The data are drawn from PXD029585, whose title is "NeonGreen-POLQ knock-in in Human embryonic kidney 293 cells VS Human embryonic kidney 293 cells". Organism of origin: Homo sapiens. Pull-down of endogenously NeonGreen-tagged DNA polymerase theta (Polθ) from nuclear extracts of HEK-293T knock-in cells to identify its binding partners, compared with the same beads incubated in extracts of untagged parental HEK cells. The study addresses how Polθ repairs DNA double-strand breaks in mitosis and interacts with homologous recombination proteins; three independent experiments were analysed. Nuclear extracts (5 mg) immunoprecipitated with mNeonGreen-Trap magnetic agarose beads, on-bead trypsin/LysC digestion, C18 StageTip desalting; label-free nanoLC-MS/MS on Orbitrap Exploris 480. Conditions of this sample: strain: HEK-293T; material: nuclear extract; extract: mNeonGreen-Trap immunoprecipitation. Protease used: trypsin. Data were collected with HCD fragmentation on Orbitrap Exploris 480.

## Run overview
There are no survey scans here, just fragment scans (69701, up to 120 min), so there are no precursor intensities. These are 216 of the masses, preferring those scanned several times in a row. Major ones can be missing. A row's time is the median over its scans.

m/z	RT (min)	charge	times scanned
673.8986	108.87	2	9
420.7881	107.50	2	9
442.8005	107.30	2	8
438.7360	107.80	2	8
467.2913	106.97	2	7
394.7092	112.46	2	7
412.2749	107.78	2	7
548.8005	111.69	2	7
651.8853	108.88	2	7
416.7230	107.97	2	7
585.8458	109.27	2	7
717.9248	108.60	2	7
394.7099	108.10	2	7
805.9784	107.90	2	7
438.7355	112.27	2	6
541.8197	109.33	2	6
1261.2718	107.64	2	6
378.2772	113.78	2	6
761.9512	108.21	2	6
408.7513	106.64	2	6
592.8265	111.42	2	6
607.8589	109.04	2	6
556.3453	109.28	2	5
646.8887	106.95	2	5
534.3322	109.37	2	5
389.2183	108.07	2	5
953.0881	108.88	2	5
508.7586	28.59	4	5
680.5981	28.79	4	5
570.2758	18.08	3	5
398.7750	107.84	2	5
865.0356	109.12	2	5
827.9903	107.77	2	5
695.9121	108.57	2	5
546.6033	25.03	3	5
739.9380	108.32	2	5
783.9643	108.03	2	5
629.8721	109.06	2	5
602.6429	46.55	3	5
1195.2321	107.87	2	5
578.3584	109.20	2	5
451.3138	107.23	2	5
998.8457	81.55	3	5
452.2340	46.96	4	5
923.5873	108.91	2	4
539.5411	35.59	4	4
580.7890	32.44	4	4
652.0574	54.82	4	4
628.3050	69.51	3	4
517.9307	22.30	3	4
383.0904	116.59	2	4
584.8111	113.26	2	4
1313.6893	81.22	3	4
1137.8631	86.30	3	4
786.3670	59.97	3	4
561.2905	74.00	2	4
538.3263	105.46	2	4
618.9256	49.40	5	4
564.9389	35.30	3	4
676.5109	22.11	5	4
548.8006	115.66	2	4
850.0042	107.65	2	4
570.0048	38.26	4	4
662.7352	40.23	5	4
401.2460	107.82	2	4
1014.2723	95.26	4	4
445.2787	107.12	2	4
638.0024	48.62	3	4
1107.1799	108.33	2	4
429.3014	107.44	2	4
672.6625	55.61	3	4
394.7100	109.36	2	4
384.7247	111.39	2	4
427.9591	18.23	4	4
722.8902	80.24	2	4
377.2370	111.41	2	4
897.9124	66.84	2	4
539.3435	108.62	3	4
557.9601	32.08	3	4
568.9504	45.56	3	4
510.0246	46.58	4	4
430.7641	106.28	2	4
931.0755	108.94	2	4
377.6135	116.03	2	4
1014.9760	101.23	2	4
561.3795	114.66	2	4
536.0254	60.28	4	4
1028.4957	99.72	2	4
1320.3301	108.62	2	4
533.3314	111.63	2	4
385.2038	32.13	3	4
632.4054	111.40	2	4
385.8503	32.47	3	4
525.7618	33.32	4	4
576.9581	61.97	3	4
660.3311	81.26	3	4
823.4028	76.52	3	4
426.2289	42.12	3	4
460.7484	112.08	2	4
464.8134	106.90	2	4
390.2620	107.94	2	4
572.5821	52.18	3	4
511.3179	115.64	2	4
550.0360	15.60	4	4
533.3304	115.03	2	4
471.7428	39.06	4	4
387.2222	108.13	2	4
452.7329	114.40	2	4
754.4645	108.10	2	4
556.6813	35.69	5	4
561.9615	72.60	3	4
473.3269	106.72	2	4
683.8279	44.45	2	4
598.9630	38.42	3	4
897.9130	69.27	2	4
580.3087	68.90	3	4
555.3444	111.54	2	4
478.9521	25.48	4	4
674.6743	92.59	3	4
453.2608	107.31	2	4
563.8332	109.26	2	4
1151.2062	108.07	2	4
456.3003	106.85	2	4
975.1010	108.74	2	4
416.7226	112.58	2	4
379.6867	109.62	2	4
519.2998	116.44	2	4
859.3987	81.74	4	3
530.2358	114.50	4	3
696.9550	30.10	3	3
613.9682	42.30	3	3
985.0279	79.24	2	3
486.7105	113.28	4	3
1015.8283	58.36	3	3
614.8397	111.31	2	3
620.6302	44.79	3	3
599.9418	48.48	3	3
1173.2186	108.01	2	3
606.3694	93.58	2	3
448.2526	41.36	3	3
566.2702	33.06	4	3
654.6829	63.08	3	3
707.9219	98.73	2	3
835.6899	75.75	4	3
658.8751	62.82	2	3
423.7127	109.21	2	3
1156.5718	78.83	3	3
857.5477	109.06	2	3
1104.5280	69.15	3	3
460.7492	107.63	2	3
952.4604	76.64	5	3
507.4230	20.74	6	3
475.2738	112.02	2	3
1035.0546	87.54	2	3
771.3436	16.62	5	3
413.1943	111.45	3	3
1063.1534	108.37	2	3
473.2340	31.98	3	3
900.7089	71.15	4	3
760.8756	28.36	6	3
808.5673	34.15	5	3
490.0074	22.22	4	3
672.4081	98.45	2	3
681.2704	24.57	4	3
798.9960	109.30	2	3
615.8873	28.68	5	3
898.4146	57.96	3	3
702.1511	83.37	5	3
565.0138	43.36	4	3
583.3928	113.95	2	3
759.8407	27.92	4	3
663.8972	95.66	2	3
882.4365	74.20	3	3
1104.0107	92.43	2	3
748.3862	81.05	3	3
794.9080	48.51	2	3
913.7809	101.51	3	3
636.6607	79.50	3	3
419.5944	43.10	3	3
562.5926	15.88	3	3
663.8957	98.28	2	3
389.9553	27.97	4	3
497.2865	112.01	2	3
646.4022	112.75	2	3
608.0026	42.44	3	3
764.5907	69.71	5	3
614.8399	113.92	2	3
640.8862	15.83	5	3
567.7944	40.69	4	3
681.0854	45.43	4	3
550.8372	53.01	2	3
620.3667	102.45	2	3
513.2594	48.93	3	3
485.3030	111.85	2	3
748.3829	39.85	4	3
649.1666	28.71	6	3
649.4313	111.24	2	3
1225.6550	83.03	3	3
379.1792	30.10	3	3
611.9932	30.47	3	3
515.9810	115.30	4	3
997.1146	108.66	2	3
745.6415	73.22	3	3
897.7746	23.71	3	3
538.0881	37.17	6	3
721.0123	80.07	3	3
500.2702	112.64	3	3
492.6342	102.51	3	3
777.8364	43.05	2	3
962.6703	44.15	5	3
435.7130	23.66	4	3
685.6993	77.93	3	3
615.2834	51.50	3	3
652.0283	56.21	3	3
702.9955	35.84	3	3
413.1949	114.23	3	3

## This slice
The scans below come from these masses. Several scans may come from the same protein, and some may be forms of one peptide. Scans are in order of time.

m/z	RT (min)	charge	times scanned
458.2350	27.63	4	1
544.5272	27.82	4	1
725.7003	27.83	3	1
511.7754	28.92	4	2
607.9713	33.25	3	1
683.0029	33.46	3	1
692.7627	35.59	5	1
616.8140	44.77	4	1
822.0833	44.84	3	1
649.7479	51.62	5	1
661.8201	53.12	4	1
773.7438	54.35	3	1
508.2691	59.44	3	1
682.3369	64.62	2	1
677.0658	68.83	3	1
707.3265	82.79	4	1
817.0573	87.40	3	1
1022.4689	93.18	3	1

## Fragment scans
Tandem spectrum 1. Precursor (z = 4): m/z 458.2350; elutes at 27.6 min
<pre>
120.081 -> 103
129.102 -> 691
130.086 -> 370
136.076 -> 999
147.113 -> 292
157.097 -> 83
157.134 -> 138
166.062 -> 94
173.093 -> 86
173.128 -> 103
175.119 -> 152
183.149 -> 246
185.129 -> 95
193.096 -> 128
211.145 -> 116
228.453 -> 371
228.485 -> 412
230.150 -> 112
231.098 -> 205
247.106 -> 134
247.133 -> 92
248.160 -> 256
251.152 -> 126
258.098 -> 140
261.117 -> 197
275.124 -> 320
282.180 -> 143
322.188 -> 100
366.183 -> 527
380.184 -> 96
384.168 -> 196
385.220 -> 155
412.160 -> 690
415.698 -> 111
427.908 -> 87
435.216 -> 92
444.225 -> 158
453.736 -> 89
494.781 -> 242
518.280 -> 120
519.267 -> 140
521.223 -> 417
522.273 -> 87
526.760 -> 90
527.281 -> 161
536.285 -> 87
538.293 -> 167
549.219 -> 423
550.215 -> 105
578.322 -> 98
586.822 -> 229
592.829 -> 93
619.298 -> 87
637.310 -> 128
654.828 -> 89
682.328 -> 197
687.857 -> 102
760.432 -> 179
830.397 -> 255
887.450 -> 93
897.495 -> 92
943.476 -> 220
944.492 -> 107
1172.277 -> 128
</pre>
Labelled peaks: {"136.076": "immonium Y", "129.102": "y1-H2O", "130.086": "y1-NH3", "147.113": "y1", "248.160": "y2", "830.397": "y7", "230.150": "y2-H2O", "578.322": "y5", "887.450": "b8", "654.828": "y11++", "453.736": "prec-H2O++++"}
Best candidate: (pyro)-QTPVLYAMLDHSRSTK (fairly confident)
From: Myelin protein P0 (MPZ, P25189)

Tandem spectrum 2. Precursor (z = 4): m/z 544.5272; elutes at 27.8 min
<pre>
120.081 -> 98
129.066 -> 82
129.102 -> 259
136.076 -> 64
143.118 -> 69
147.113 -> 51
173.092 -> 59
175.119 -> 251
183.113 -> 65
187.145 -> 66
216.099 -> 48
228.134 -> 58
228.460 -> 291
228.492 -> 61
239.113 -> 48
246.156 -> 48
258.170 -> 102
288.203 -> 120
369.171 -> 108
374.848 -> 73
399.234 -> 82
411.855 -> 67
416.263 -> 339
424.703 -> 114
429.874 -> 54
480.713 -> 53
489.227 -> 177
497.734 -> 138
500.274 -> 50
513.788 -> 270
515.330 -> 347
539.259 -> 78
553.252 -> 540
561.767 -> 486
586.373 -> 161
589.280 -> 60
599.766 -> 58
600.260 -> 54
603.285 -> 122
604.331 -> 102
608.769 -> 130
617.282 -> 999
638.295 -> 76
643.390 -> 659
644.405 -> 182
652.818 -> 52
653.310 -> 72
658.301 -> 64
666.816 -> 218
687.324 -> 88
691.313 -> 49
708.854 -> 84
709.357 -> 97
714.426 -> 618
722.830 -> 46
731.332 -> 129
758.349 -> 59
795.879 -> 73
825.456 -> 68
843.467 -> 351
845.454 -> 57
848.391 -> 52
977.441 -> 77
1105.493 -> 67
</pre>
Labelled peaks: {"617.282": "b11++", "643.390": "y6", "714.426": "y7", "553.252": "b10++", "843.467": "y8", "515.330": "y4", "416.263": "y3", "175.119": "y1", "666.816": "b12++", "489.227": "b9++", "586.373": "y5", "608.769": "b11-NH3++", "731.332": "b13++", "288.203": "y2", "424.703": "b8++", "369.171": "b10+++", "258.170": "y4++", "399.234": "y3-NH3", "129.066": "internal AG", "977.441": "b9", "825.456": "y8-H2O", "1105.493": "b10", "411.855": "b11+++", "658.301": "b12-NH3++", "758.349": "b14-NH3++", "228.134": "internal QV", "480.713": "b9-NH3++", "848.391": "b8", "722.830": "b13-NH3++"}
Best candidate: KGHVSSHDEQQVEAGAVQLR (confident)
From: A-kinase anchor protein 1, mitochondrial (AKAP1, Q92667)

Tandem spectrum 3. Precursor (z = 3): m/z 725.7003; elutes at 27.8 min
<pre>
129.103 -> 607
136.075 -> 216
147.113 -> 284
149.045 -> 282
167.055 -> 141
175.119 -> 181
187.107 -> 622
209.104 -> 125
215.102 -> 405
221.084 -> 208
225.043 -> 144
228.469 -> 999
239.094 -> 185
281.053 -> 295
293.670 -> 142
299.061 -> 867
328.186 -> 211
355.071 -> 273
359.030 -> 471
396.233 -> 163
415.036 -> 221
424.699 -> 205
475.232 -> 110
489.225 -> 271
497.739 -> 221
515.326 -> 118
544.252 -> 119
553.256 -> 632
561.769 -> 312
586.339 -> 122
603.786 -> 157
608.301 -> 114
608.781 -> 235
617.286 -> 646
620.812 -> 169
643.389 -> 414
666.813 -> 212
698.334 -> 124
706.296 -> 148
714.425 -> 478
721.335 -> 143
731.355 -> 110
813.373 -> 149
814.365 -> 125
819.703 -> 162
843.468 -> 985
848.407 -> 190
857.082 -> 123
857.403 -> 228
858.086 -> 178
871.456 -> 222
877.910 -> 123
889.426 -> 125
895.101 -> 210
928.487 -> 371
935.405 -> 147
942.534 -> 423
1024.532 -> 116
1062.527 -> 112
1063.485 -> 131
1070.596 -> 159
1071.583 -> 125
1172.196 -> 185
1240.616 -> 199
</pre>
Same neutral mass as scan 2, in a different charge state and at about the same time. Recurring here: that scan's b10++, b11++, b12++, y1, y4, y6, y7 and y8.
Labelled peaks: {"843.468": "y8", "617.286": "b11++", "553.256": "b10++", "714.425": "y7", "942.534": "y9", "643.389": "y6", "489.225": "b9++", "666.813": "b12++", "424.699": "b8++", "848.407": "b8", "175.119": "y1", "1070.596": "y10", "544.252": "b10-H2O++", "515.326": "y4"}
Best candidate: KGHVSSHDEQQVEAGAVQLR (fairly confident)
From: A-kinase anchor protein 1, mitochondrial (AKAP1, Q92667)

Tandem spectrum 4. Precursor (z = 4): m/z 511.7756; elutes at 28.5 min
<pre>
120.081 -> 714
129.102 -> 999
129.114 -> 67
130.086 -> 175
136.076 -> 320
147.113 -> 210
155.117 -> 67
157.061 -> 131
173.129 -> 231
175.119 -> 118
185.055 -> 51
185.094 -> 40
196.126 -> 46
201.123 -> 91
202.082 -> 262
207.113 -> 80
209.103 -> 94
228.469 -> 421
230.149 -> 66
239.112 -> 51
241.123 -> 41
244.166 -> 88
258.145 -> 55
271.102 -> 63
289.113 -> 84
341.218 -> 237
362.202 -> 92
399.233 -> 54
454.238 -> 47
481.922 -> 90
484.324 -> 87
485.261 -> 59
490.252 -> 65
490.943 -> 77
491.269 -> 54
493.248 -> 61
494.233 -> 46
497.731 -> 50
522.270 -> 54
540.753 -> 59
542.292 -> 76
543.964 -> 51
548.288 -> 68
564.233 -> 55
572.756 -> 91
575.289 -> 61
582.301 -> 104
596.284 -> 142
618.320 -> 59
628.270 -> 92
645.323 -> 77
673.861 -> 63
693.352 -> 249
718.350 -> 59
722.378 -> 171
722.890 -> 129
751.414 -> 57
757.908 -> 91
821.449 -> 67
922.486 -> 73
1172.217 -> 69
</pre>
Labelled peaks: {"129.102": "y1-H2O", "120.081": "immonium F", "202.082": "b2", "693.352": "y6", "147.113": "y1", "130.086": "y1-NH3", "722.378": "y13++", "362.202": "y3", "757.908": "y14++", "481.922": "y13+++", "289.113": "b3", "922.486": "y8", "821.449": "y7", "673.861": "y12++", "271.102": "b3-H2O", "258.145": "y2-NH3", "185.055": "b2-NH3"}
Best candidate: SNSLKAPSTHVTKPSFSQK (confident)
From: Rho GTPase-activating protein 21 (ARHGAP21, Q5T5U3)

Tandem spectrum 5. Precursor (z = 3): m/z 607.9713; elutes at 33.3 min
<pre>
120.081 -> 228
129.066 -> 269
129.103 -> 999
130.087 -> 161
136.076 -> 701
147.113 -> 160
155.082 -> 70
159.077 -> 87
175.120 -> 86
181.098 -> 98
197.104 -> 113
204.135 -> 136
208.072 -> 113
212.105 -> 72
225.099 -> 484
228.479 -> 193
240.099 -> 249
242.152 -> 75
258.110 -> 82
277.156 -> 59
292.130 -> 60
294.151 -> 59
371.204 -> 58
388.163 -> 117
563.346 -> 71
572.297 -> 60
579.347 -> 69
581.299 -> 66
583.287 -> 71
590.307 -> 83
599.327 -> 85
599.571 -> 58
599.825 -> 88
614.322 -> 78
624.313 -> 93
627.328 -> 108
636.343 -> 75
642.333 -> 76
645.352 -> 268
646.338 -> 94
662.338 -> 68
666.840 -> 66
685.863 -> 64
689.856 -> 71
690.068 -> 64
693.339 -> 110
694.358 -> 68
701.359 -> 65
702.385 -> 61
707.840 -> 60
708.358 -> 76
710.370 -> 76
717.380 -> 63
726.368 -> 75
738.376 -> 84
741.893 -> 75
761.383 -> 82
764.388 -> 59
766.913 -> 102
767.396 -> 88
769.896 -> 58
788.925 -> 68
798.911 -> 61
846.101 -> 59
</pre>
Labelled peaks: {"129.103": "y1-H2O", "136.076": "immonium Y", "225.099": "b2", "130.087": "y1-NH3", "147.113": "y1", "388.163": "b3", "197.104": "a2", "766.913": "y13-CH4SO++", "614.322": "b5", "708.358": "y12-H2O++", "710.370": "b6-H2O", "717.380": "y12++", "798.911": "y13++", "707.840": "b12++", "764.388": "b13++", "294.151": "y2"}
Best candidate: SHYLLNESNRAELM(ox)K as its M+1 isotope (leaning)
From: Histone-lysine N-methyltransferase NSD3 (NSD3, Q9BZ95), if the peptide is right

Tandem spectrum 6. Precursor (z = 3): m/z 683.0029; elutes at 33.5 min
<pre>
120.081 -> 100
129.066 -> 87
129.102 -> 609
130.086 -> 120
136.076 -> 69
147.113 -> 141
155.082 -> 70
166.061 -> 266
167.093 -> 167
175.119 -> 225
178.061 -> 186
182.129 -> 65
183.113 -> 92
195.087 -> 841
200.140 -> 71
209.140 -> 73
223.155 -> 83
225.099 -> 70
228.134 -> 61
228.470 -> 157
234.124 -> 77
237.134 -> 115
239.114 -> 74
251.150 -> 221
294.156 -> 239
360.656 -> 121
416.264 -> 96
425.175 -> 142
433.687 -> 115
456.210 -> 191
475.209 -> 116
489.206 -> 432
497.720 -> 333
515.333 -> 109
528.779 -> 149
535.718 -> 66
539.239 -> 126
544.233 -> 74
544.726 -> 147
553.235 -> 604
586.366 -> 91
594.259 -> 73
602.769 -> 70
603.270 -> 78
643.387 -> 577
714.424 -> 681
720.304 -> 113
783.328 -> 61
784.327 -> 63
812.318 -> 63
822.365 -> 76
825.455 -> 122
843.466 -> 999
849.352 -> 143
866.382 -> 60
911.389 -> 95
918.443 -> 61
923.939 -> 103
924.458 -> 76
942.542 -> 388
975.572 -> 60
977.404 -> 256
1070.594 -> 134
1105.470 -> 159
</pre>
Compared with scan 3, the neutral mass is about 128.09 Da lighter. Shared peaks include that scan's y1, y4, y6, y7, y8, y9 and y10. Moved by the same mass, divided by the ion's charge: scan 3's b8 to 720.304 (b7 here), b8++ to 360.656 (b7++ here), b9++ to 425.175 (b8++ here), b10++ to 489.206 (b9++ here), b11++ to 553.235 (b10++ here).
Labelled peaks: {"843.466": "y8", "195.087": "b2", "714.424": "y7", "553.235": "b10++", "643.387": "y6", "489.206": "b9++", "942.542": "y9", "977.404": "b9", "294.156": "b3", "175.119": "y1", "167.093": "a2", "1105.470": "b10", "544.726": "b10-NH3++", "849.352": "b8", "425.175": "b8++", "1070.594": "y10", "825.455": "y8-H2O", "360.656": "b7++", "237.134": "internal HV", "720.304": "b7", "515.333": "y4", "416.264": "y3", "586.366": "y5", "129.066": "internal AG", "603.270": "b11++ M+1", "544.233": "b10-H2O++", "209.140": "internal HV-CO", "594.259": "b11-NH3++", "200.140": "internal QV-CO", "225.099": "internal SH", "602.769": "b11++", "918.443": "y17-NH3++", "228.134": "internal QV"}
Best candidate: GHVSSHDEQQVEAGAVQLR (confident)
From: A-kinase anchor protein 1, mitochondrial (AKAP1, Q92667)

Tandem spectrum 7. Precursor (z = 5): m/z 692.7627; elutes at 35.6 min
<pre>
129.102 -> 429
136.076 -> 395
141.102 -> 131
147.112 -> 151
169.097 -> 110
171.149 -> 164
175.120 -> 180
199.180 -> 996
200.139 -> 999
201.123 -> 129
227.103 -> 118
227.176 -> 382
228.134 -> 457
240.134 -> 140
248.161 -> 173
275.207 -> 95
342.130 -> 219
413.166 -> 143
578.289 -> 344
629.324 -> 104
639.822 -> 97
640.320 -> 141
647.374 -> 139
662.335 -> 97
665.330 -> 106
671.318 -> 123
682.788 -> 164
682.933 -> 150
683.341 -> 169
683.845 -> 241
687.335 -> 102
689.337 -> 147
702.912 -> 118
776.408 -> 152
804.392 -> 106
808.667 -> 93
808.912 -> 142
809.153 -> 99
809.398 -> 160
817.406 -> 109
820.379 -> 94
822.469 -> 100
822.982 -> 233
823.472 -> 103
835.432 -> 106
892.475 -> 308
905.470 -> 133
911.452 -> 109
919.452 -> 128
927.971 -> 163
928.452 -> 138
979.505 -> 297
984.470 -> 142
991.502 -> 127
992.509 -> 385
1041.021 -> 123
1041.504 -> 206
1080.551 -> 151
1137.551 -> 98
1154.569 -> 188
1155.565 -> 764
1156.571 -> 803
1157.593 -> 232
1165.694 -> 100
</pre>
Labelled peaks: {"199.180": "a2", "129.102": "y1-H2O", "227.176": "b2", "892.475": "y9", "979.505": "y10", "1080.551": "y11", "147.112": "y1", "689.337": "y14++", "647.374": "y6", "817.406": "y17-NH3++", "275.207": "y2"}
Best candidate: LIISTPNQRNEKPTQSVSSPEATSGSTGSVEKK as its M+2 isotope (fairly confident)
From: Histone-lysine N-methyltransferase NSD3 (NSD3, Q9BZ95)

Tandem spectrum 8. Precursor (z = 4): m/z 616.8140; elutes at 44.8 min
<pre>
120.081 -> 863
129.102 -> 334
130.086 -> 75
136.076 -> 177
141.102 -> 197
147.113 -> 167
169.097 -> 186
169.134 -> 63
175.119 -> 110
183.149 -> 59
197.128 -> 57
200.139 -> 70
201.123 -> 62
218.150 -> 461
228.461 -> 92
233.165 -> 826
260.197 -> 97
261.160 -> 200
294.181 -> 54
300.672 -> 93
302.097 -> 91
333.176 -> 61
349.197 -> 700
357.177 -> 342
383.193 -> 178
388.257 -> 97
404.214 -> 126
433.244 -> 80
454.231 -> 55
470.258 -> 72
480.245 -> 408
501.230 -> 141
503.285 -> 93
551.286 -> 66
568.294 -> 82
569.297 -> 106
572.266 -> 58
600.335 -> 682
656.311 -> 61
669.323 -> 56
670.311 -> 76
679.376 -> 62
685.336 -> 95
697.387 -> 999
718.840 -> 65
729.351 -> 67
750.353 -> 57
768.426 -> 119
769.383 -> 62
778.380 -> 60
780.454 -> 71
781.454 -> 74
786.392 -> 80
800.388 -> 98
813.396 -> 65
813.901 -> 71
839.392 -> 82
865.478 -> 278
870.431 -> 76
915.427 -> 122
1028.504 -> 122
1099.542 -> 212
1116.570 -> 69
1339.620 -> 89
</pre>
Labelled peaks: {"697.387": "y7", "120.081": "immonium F", "233.165": "a2", "349.197": "y7++", "600.335": "y6", "218.150": "y2", "480.245": "internal PPVAD", "357.177": "internal VADA", "129.102": "y1-H2O", "865.478": "y9", "1099.542": "b10", "261.160": "b2", "141.102": "internal AP-CO", "169.097": "internal AP", "383.193": "internal PVAD", "147.113": "y1", "404.214": "y4", "915.427": "b8", "1028.504": "b9", "768.426": "y8", "800.388": "b15++", "685.336": "b6", "300.672": "y6++", "503.285": "y5", "302.097": "internal DDA", "433.244": "y9++", "130.086": "y1-NH3", "200.139": "y2-H2O", "729.351": "b13++", "551.286": "internal PPVADA", "169.134": "internal PV-CO", "679.376": "y7-H2O", "201.123": "y2-NH3", "333.176": "y3", "197.128": "internal PV", "454.231": "internal PVADA", "294.181": "internal PPV"}
Best candidate: FIESAHTELAKDDAAPAPPVADAK (confident)
From: A-kinase anchor protein 1, mitochondrial (AKAP1, Q92667)

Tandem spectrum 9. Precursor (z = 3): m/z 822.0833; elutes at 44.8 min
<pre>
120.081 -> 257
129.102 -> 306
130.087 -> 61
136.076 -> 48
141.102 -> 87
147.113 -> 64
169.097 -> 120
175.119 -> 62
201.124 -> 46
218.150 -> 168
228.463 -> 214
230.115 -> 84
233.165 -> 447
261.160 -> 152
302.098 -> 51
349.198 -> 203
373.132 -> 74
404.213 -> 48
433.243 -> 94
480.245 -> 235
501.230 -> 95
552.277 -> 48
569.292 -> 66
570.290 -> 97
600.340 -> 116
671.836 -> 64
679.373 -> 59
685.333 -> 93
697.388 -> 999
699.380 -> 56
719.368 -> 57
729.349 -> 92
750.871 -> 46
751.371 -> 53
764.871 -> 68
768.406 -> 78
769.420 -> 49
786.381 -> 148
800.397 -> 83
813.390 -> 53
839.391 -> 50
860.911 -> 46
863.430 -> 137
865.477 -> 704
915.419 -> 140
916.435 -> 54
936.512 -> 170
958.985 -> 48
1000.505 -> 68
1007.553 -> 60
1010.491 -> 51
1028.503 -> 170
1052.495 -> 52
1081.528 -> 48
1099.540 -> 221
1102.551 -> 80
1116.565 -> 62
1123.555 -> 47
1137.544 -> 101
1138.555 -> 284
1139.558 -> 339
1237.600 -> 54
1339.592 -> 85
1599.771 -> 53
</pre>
Same neutral mass as scan 8, in a different charge state and at about the same time. The peaks in common include scan 8's y1, y2, y4, y6, y7, y7++, y9 and y9++.
Labelled peaks: {"697.388": "y7", "865.477": "y9", "233.165": "a2", "129.102": "y1-H2O", "120.081": "immonium F", "480.245": "internal PPVAD", "1099.540": "b10", "349.198": "y7++", "936.512": "y10", "1028.503": "b9", "218.150": "y2", "261.160": "b2", "786.381": "b7", "915.419": "b8", "169.097": "internal AP", "600.340": "y6", "433.243": "y9++", "685.333": "b6", "729.349": "b13++", "141.102": "internal AP-CO", "800.397": "b15++", "1102.551": "y22++", "1000.505": "a9", "764.871": "b14++", "147.113": "y1", "671.836": "b12++", "130.087": "y1-NH3", "1007.553": "y11", "679.373": "y7-H2O", "1237.600": "y13", "1599.771": "b15", "1010.491": "b9-H2O", "302.098": "internal DDA", "958.985": "y19++", "1081.528": "b10-H2O", "404.213": "y4", "201.124": "y2-NH3"}
Best candidate: FIESAHTELAKDDAAPAPPVADAK (confident)
From: A-kinase anchor protein 1, mitochondrial (AKAP1, Q92667)

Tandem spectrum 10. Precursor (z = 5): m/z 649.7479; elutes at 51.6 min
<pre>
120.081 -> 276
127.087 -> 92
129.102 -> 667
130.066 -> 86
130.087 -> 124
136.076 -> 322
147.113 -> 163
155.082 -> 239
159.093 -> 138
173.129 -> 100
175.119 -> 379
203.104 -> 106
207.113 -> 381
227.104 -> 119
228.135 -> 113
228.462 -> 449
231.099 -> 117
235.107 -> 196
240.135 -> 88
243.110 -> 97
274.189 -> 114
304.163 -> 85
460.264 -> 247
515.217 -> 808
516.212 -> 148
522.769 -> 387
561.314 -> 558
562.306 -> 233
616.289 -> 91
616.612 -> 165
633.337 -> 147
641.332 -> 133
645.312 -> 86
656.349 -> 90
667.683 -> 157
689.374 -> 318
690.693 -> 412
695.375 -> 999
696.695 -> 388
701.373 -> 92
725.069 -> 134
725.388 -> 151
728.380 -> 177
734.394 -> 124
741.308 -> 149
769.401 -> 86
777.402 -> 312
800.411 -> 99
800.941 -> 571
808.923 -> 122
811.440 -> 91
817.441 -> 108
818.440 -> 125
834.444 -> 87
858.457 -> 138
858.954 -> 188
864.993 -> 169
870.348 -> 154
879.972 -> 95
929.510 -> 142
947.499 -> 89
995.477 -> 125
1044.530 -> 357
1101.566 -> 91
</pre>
Labelled peaks: {"561.314": "y4", "696.695": "b18+++", "522.769": "b9-NH3++", "207.113": "a2", "175.119": "y1", "1044.530": "b18++", "689.374": "y5", "777.402": "b7", "120.081": "immonium F", "460.264": "y3", "235.107": "b2", "667.683": "b17+++", "159.093": "immonium W", "734.394": "b19+++", "274.189": "y2", "817.441": "y6", "800.411": "y6-NH3", "879.972": "b15++", "811.440": "b14++"}
Best candidate: SFVSIKDQRPVNHLHQNSLLNQQTWVR (confident)
From: Rho GTPase-activating protein 21 (ARHGAP21, Q5T5U3)

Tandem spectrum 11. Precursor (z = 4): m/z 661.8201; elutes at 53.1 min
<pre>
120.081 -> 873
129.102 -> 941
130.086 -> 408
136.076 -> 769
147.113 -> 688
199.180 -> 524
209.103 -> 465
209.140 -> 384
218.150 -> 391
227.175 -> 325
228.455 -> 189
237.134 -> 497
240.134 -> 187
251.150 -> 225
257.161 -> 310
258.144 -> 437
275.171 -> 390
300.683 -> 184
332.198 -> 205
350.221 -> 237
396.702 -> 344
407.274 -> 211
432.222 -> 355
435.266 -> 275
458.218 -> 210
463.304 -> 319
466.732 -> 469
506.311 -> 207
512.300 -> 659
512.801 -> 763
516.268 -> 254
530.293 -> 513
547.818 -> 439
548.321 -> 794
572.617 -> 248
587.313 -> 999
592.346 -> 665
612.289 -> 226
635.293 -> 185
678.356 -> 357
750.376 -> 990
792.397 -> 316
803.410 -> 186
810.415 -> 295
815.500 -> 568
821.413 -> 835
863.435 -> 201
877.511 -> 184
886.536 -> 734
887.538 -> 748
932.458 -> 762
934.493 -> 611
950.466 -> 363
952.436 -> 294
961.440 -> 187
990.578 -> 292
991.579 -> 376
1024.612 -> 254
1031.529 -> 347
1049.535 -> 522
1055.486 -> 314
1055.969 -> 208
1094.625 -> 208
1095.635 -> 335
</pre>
Labelled peaks: {"129.102": "y1-H2O", "120.081": "immonium F", "147.113": "y1", "592.346": "y5", "237.134": "b2", "258.144": "y2-NH3", "130.086": "y1-NH3", "275.171": "y2", "209.140": "a2", "463.304": "b4", "1055.486": "b19++", "257.161": "y2-H2O", "350.221": "b3", "803.410": "b14++", "300.683": "b5++"}
Best candidate: HVLIHTGERPFQCSQCS(-h2o)M(ox)GFIQK (doubtful) / HVLIHTGERPFQCS(-h2o)QCSM(ox)GFIQK (doubtful) / HVLIHT(-h2o)GERPFQCSQCSM(ox)GFIQK (doubtful)
The site of the modification is ambiguous.
From: Zinc finger protein 281 (ZNF281, Q9Y2X9), if the peptide is right

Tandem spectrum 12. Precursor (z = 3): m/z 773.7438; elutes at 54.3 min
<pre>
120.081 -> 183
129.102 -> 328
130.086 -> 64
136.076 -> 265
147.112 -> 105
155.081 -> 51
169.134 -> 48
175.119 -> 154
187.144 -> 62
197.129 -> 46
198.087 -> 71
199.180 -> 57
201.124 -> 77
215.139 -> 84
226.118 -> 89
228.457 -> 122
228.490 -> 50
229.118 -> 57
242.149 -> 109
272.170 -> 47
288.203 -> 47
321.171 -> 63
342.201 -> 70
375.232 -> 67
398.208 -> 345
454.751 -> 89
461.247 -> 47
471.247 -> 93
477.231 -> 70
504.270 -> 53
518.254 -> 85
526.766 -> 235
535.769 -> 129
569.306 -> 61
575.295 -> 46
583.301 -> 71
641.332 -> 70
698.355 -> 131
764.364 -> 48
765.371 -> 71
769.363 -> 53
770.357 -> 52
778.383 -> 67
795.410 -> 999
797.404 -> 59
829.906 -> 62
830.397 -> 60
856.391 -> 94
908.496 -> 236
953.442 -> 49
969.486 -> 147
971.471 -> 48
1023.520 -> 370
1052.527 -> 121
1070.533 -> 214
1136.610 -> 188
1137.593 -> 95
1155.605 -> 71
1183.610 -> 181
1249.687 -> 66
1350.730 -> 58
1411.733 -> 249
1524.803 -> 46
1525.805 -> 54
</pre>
Labelled peaks: {"795.410": "y7", "1023.520": "y9", "398.208": "y7++", "1411.733": "b13", "908.496": "y8", "526.766": "b10-H2O++", "1070.533": "b10", "1136.610": "y10", "1183.610": "b11", "175.119": "y1", "969.486": "b9", "698.355": "y6", "535.769": "b10++", "1052.527": "b10-H2O", "856.391": "b8", "454.751": "y8++", "215.139": "internal LT", "201.124": "internal SL", "583.301": "b11-H2O++", "342.201": "internal LID", "641.332": "y5", "778.383": "y7-NH3", "375.232": "y3", "1249.687": "y11", "321.171": "y5++", "187.144": "internal LT-CO", "1350.730": "y12", "229.118": "internal ID", "1525.805": "b14 M+1", "504.270": "y4", "769.363": "b7", "155.081": "internal PG", "288.203": "y2", "1524.803": "b14", "197.129": "internal LT-H2O"}
Best candidate: VNNNRGNSLTLIDLPGHESLR (confident)
From: Signal recognition particle receptor subunit beta (SRPRB, Q9Y5M8)

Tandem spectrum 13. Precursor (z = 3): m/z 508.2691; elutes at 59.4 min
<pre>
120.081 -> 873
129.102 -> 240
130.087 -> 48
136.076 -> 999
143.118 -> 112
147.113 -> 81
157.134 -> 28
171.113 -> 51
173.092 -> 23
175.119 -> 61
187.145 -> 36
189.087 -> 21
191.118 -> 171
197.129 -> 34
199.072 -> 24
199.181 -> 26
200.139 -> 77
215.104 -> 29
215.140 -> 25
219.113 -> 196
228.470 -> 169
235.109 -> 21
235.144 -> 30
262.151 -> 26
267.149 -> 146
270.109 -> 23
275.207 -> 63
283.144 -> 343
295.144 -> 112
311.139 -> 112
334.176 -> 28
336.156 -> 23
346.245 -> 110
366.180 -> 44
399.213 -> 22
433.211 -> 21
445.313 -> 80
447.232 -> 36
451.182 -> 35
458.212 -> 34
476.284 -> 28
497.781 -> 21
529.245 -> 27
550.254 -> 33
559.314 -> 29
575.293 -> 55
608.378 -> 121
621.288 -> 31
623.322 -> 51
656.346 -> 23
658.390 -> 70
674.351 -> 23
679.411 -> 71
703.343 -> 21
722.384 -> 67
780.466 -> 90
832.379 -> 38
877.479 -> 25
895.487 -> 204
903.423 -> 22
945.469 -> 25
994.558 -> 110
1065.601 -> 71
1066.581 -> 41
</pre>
Labelled peaks: {"136.076": "immonium Y", "120.081": "immonium F", "283.144": "a2", "129.102": "y1-H2O", "895.487": "y8", "219.113": "internal FA", "191.118": "internal FA-CO", "267.149": "internal FF-CO", "608.378": "y5", "295.144": "internal FF", "311.139": "b2", "143.118": "internal AV-CO", "346.245": "y3", "994.558": "y9", "780.466": "y7", "147.113": "y1", "445.313": "y4", "200.139": "internal AK", "679.411": "y6", "1065.601": "y10", "275.207": "y2", "171.113": "internal AV", "130.087": "y1-NH3", "366.180": "internal FFA", "451.182": "internal DTAY", "458.212": "b3", "215.104": "internal VD", "334.176": "internal AYV", "529.245": "b4", "877.479": "y8-H2O", "336.156": "internal TAY", "173.092": "internal TA", "433.211": "internal FAVD", "235.109": "internal AY", "497.781": "y9++"}
Best candidate: YFFAVDTAYVAKK (confident)
From: Protein YIF1A (YIF1A, O95070)

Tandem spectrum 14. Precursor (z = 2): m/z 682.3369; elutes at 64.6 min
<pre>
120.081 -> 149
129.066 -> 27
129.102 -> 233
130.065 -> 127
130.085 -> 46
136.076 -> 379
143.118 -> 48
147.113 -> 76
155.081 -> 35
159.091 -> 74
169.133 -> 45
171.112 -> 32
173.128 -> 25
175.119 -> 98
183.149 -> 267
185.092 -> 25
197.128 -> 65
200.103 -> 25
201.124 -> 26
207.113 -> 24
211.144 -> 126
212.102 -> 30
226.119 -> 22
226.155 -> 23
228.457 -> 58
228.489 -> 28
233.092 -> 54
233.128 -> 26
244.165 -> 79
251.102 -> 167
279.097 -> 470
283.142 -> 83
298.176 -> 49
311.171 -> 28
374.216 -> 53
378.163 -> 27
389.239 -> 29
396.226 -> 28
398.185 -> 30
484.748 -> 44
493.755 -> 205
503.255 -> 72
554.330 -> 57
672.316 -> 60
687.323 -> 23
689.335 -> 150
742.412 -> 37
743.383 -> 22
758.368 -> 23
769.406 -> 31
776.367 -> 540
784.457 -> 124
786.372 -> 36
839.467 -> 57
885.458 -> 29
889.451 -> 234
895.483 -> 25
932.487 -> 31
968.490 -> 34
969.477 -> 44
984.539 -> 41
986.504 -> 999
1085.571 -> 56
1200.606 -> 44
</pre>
Labelled peaks: {"986.504": "y8", "776.367": "y6", "279.097": "b2", "136.076": "immonium Y", "183.149": "internal PL-CO", "889.451": "y7", "493.755": "y8++", "251.102": "a2", "689.335": "y5", "211.144": "internal PL", "175.119": "y1", "159.091": "immonium W", "503.255": "y4", "197.128": "internal VP", "1085.571": "y9", "374.216": "y3", "298.176": "internal PLS", "169.133": "internal VP-CO", "484.748": "y8-H2O++", "1200.606": "y10", "969.477": "y8-NH3", "968.490": "y8-H2O", "378.163": "b3", "201.124": "internal LS", "200.103": "internal QA", "173.128": "internal LS-CO"}
Best candidate: YDVPLSWEQAR (confident)
From: Germinal-center associated nuclear protein (MCM3AP, O60318)

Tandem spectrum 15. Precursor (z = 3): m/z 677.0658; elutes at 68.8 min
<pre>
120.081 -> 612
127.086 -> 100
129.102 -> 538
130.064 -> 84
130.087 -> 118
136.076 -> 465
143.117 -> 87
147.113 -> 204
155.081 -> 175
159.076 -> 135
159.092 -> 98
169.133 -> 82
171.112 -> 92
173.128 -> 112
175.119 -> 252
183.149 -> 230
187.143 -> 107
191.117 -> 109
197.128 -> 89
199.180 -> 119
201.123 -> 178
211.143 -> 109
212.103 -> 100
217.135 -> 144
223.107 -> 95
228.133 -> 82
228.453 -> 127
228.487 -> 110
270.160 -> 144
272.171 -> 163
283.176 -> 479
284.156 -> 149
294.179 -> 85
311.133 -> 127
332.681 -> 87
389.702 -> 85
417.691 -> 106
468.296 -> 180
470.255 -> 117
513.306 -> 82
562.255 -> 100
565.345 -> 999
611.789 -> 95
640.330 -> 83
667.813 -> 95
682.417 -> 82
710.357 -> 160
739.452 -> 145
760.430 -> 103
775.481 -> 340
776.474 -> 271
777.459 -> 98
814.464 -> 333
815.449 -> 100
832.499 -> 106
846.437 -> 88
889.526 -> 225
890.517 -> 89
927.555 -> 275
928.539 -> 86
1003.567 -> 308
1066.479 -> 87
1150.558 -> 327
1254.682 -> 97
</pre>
Labelled peaks: {"565.345": "y5", "283.176": "y5++", "775.481": "y7", "814.464": "b8", "1003.567": "y10", "927.555": "b9", "175.119": "y1", "889.526": "y9", "468.296": "y4", "272.171": "y2", "832.499": "y8", "212.103": "internal GGP", "294.179": "internal PPV"}
Best candidate: KLTVSVGEIVNGGPLPPVPR (confident)
From: Germinal-center associated nuclear protein (MCM3AP, O60318)

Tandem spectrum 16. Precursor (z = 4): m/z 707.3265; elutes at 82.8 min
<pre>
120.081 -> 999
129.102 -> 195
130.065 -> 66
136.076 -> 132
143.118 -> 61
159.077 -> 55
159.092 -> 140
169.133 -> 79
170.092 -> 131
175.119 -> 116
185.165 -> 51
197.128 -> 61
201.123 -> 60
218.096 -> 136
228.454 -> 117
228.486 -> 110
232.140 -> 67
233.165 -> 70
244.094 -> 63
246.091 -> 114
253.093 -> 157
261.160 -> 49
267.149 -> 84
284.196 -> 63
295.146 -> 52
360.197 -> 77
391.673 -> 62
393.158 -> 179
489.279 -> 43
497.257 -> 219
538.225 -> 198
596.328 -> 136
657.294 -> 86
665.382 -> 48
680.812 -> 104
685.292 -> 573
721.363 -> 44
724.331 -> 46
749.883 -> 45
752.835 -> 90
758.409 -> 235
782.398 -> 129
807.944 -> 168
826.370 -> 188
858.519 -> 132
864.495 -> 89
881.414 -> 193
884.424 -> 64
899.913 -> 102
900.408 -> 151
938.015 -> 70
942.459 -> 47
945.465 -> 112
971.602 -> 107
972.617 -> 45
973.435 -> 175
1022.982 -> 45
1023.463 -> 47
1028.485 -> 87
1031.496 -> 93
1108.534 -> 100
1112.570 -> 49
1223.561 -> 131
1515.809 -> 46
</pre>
Labelled peaks: {"120.081": "immonium F", "685.292": "b6", "497.257": "y4", "538.225": "b5", "881.414": "b8", "826.370": "y13++", "973.435": "y15++", "253.093": "b2", "900.408": "y14++ M+1", "159.092": "immonium W", "596.328": "y5", "136.076": "immonium Y", "1223.561": "y9", "782.398": "y6", "175.119": "y1", "945.465": "y7", "680.812": "y10++", "899.913": "y14++", "1108.534": "y8", "752.835": "y12++", "1028.485": "b9", "657.294": "a6", "267.149": "internal FF-CO", "169.133": "internal PV-CO", "360.197": "y3", "232.140": "y2", "391.673": "b7++", "197.128": "internal PV", "295.146": "internal FF", "724.331": "y11++", "1022.982": "y16++"}
Best candidate: HDLGDFPVFFFGSHDYYWVHQGR (confident)
From: Histone-lysine N-methyltransferase NSD3 (NSD3, Q9BZ95)

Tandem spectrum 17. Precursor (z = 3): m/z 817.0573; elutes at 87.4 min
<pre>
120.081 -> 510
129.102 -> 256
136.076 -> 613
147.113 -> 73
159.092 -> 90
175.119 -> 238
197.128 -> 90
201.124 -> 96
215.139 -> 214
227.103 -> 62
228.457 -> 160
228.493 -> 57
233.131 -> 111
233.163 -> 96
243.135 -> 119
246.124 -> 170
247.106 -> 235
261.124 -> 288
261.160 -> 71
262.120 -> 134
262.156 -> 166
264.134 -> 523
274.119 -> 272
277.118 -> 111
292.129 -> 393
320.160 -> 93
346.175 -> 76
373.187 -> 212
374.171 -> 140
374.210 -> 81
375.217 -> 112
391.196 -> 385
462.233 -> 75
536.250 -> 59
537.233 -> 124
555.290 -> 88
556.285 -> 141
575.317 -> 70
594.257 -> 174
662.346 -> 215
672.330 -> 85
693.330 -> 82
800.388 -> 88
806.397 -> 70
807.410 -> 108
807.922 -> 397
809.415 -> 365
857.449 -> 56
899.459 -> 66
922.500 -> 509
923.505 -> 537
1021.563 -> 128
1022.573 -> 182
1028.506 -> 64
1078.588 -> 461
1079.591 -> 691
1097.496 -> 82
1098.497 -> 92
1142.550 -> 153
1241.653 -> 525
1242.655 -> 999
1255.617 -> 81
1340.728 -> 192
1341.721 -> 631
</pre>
Labelled peaks: {"120.081": "immonium F", "129.102": "y1-H2O", "215.139": "a2", "1142.550": "y10", "243.135": "b2", "800.388": "y7", "672.330": "y6", "147.113": "y1", "806.397": "b7", "899.459": "y8", "1028.506": "y9"}
Best candidate: ELFESSLCGDLLNEVQASEHTK (fairly confident)
From: Histone-lysine N-methyltransferase NSD3 (NSD3, Q9BZ95)
Probable second peptide in the scan: QYVYGVLFSLAESR (2+, m/z 816.42): y1 175.119, b2 292.129, b3 391.196, y4 462.233, y5 575.317, y6 662.346, y7 809.415, y8 922.500, y10 1078.588, b11 1241.653, y12 1340.728

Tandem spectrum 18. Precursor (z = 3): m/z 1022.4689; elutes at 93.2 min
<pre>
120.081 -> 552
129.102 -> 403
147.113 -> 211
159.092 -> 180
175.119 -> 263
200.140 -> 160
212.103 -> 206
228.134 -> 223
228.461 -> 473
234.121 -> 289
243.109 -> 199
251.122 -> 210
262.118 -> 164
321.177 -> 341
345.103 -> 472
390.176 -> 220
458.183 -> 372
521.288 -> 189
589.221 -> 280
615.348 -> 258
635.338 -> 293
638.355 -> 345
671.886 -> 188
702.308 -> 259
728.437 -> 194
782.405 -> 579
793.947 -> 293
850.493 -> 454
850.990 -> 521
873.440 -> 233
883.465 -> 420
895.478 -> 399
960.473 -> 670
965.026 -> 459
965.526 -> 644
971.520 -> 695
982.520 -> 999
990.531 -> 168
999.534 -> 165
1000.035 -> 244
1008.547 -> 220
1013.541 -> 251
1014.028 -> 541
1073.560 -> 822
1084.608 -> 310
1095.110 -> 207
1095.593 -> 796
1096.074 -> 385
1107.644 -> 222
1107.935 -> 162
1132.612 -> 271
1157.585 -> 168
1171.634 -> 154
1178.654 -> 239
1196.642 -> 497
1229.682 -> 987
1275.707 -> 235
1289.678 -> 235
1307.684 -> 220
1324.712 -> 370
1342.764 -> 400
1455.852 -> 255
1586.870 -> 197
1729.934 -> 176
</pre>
Labelled peaks: {"982.520": "y9", "1095.593": "y10", "782.405": "y7", "120.081": "immonium F", "1196.642": "y11", "129.102": "y1-H2O", "895.478": "y8", "1324.712": "y12", "321.177": "y3", "635.338": "y6", "1178.654": "y11-H2O", "228.134": "internal GGI", "1307.684": "y12-NH3", "147.113": "y1", "251.122": "a2", "521.288": "y5"}
Best candidate: FMGDEGSVDDTSSDAGGIQTLSLFNSLSSK (fairly confident)
From: Germinal-center associated nuclear protein (MCM3AP, O60318)

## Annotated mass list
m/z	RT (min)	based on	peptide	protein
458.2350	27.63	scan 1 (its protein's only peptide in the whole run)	(pyro)-QTPVLYAMLDHSRSTK	MPZ (rests on one peptide)
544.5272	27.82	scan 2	KGHVSSHDEQQVEAGAVQLR	AKAP1
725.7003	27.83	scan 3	KGHVSSHDEQQVEAGAVQLR	AKAP1
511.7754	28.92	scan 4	SNSLKAPSTHVTKPSFSQK	ARHGAP21
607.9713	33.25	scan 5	SHYLLNESNRAELM(ox)K as its M+1 isotope (uncertain)	NSD3, if the peptide is right
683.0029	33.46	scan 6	GHVSSHDEQQVEAGAVQLR	AKAP1
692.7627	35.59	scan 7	LIISTPNQRNEKPTQSVSSPEATSGSTGSVEKK as its M+2 isotope	NSD3
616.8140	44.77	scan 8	FIESAHTELAKDDAAPAPPVADAK	AKAP1
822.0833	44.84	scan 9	FIESAHTELAKDDAAPAPPVADAK	AKAP1
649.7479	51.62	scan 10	SFVSIKDQRPVNHLHQNSLLNQQTWVR	ARHGAP21
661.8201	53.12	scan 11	HVLIHTGERPFQCSQCS(-h2o)M(ox)GFIQK (only a guess)	ZNF281, if the peptide is right
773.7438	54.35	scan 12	VNNNRGNSLTLIDLPGHESLR	SRPRB
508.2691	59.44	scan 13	YFFAVDTAYVAKK	YIF1A
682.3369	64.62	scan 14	YDVPLSWEQAR	MCM3AP
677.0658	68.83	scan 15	KLTVSVGEIVNGGPLPPVPR	MCM3AP
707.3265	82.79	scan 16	HDLGDFPVFFFGSHDYYWVHQGR	NSD3
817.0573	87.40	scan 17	ELFESSLCGDLLNEVQASEHTK	NSD3
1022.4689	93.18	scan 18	FMGDEGSVDDTSSDAGGIQTLSLFNSLSSK	MCM3AP

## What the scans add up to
- Scans 2, 3, 6, 8 and 9: 3 peptides of A-kinase anchor protein 1, mitochondrial (AKAP1, Q92667). These scans cover residues 30-49 and 271-294 of its 903 residues.
- Scans 4 and 10: 2 peptides of Rho GTPase-activating protein 21 (ARHGAP21, Q5T5U3). These scans cover residues 623-668 of its 1958 residues.
- Scans 7, 16 and 17: 3 peptides of Histone-lysine N-methyltransferase NSD3 (NSD3, Q9BZ95). These scans cover residues 166-187, 543-575 and 993-1015 of its 1437 residues. Scan 5 may belong here too.
- Scans 14, 15 and 18: 3 peptides of Germinal-center associated nuclear protein (MCM3AP, O60318). These scans cover residues 957-976, 1389-1418 and 1786-1796 of its 1980 residues.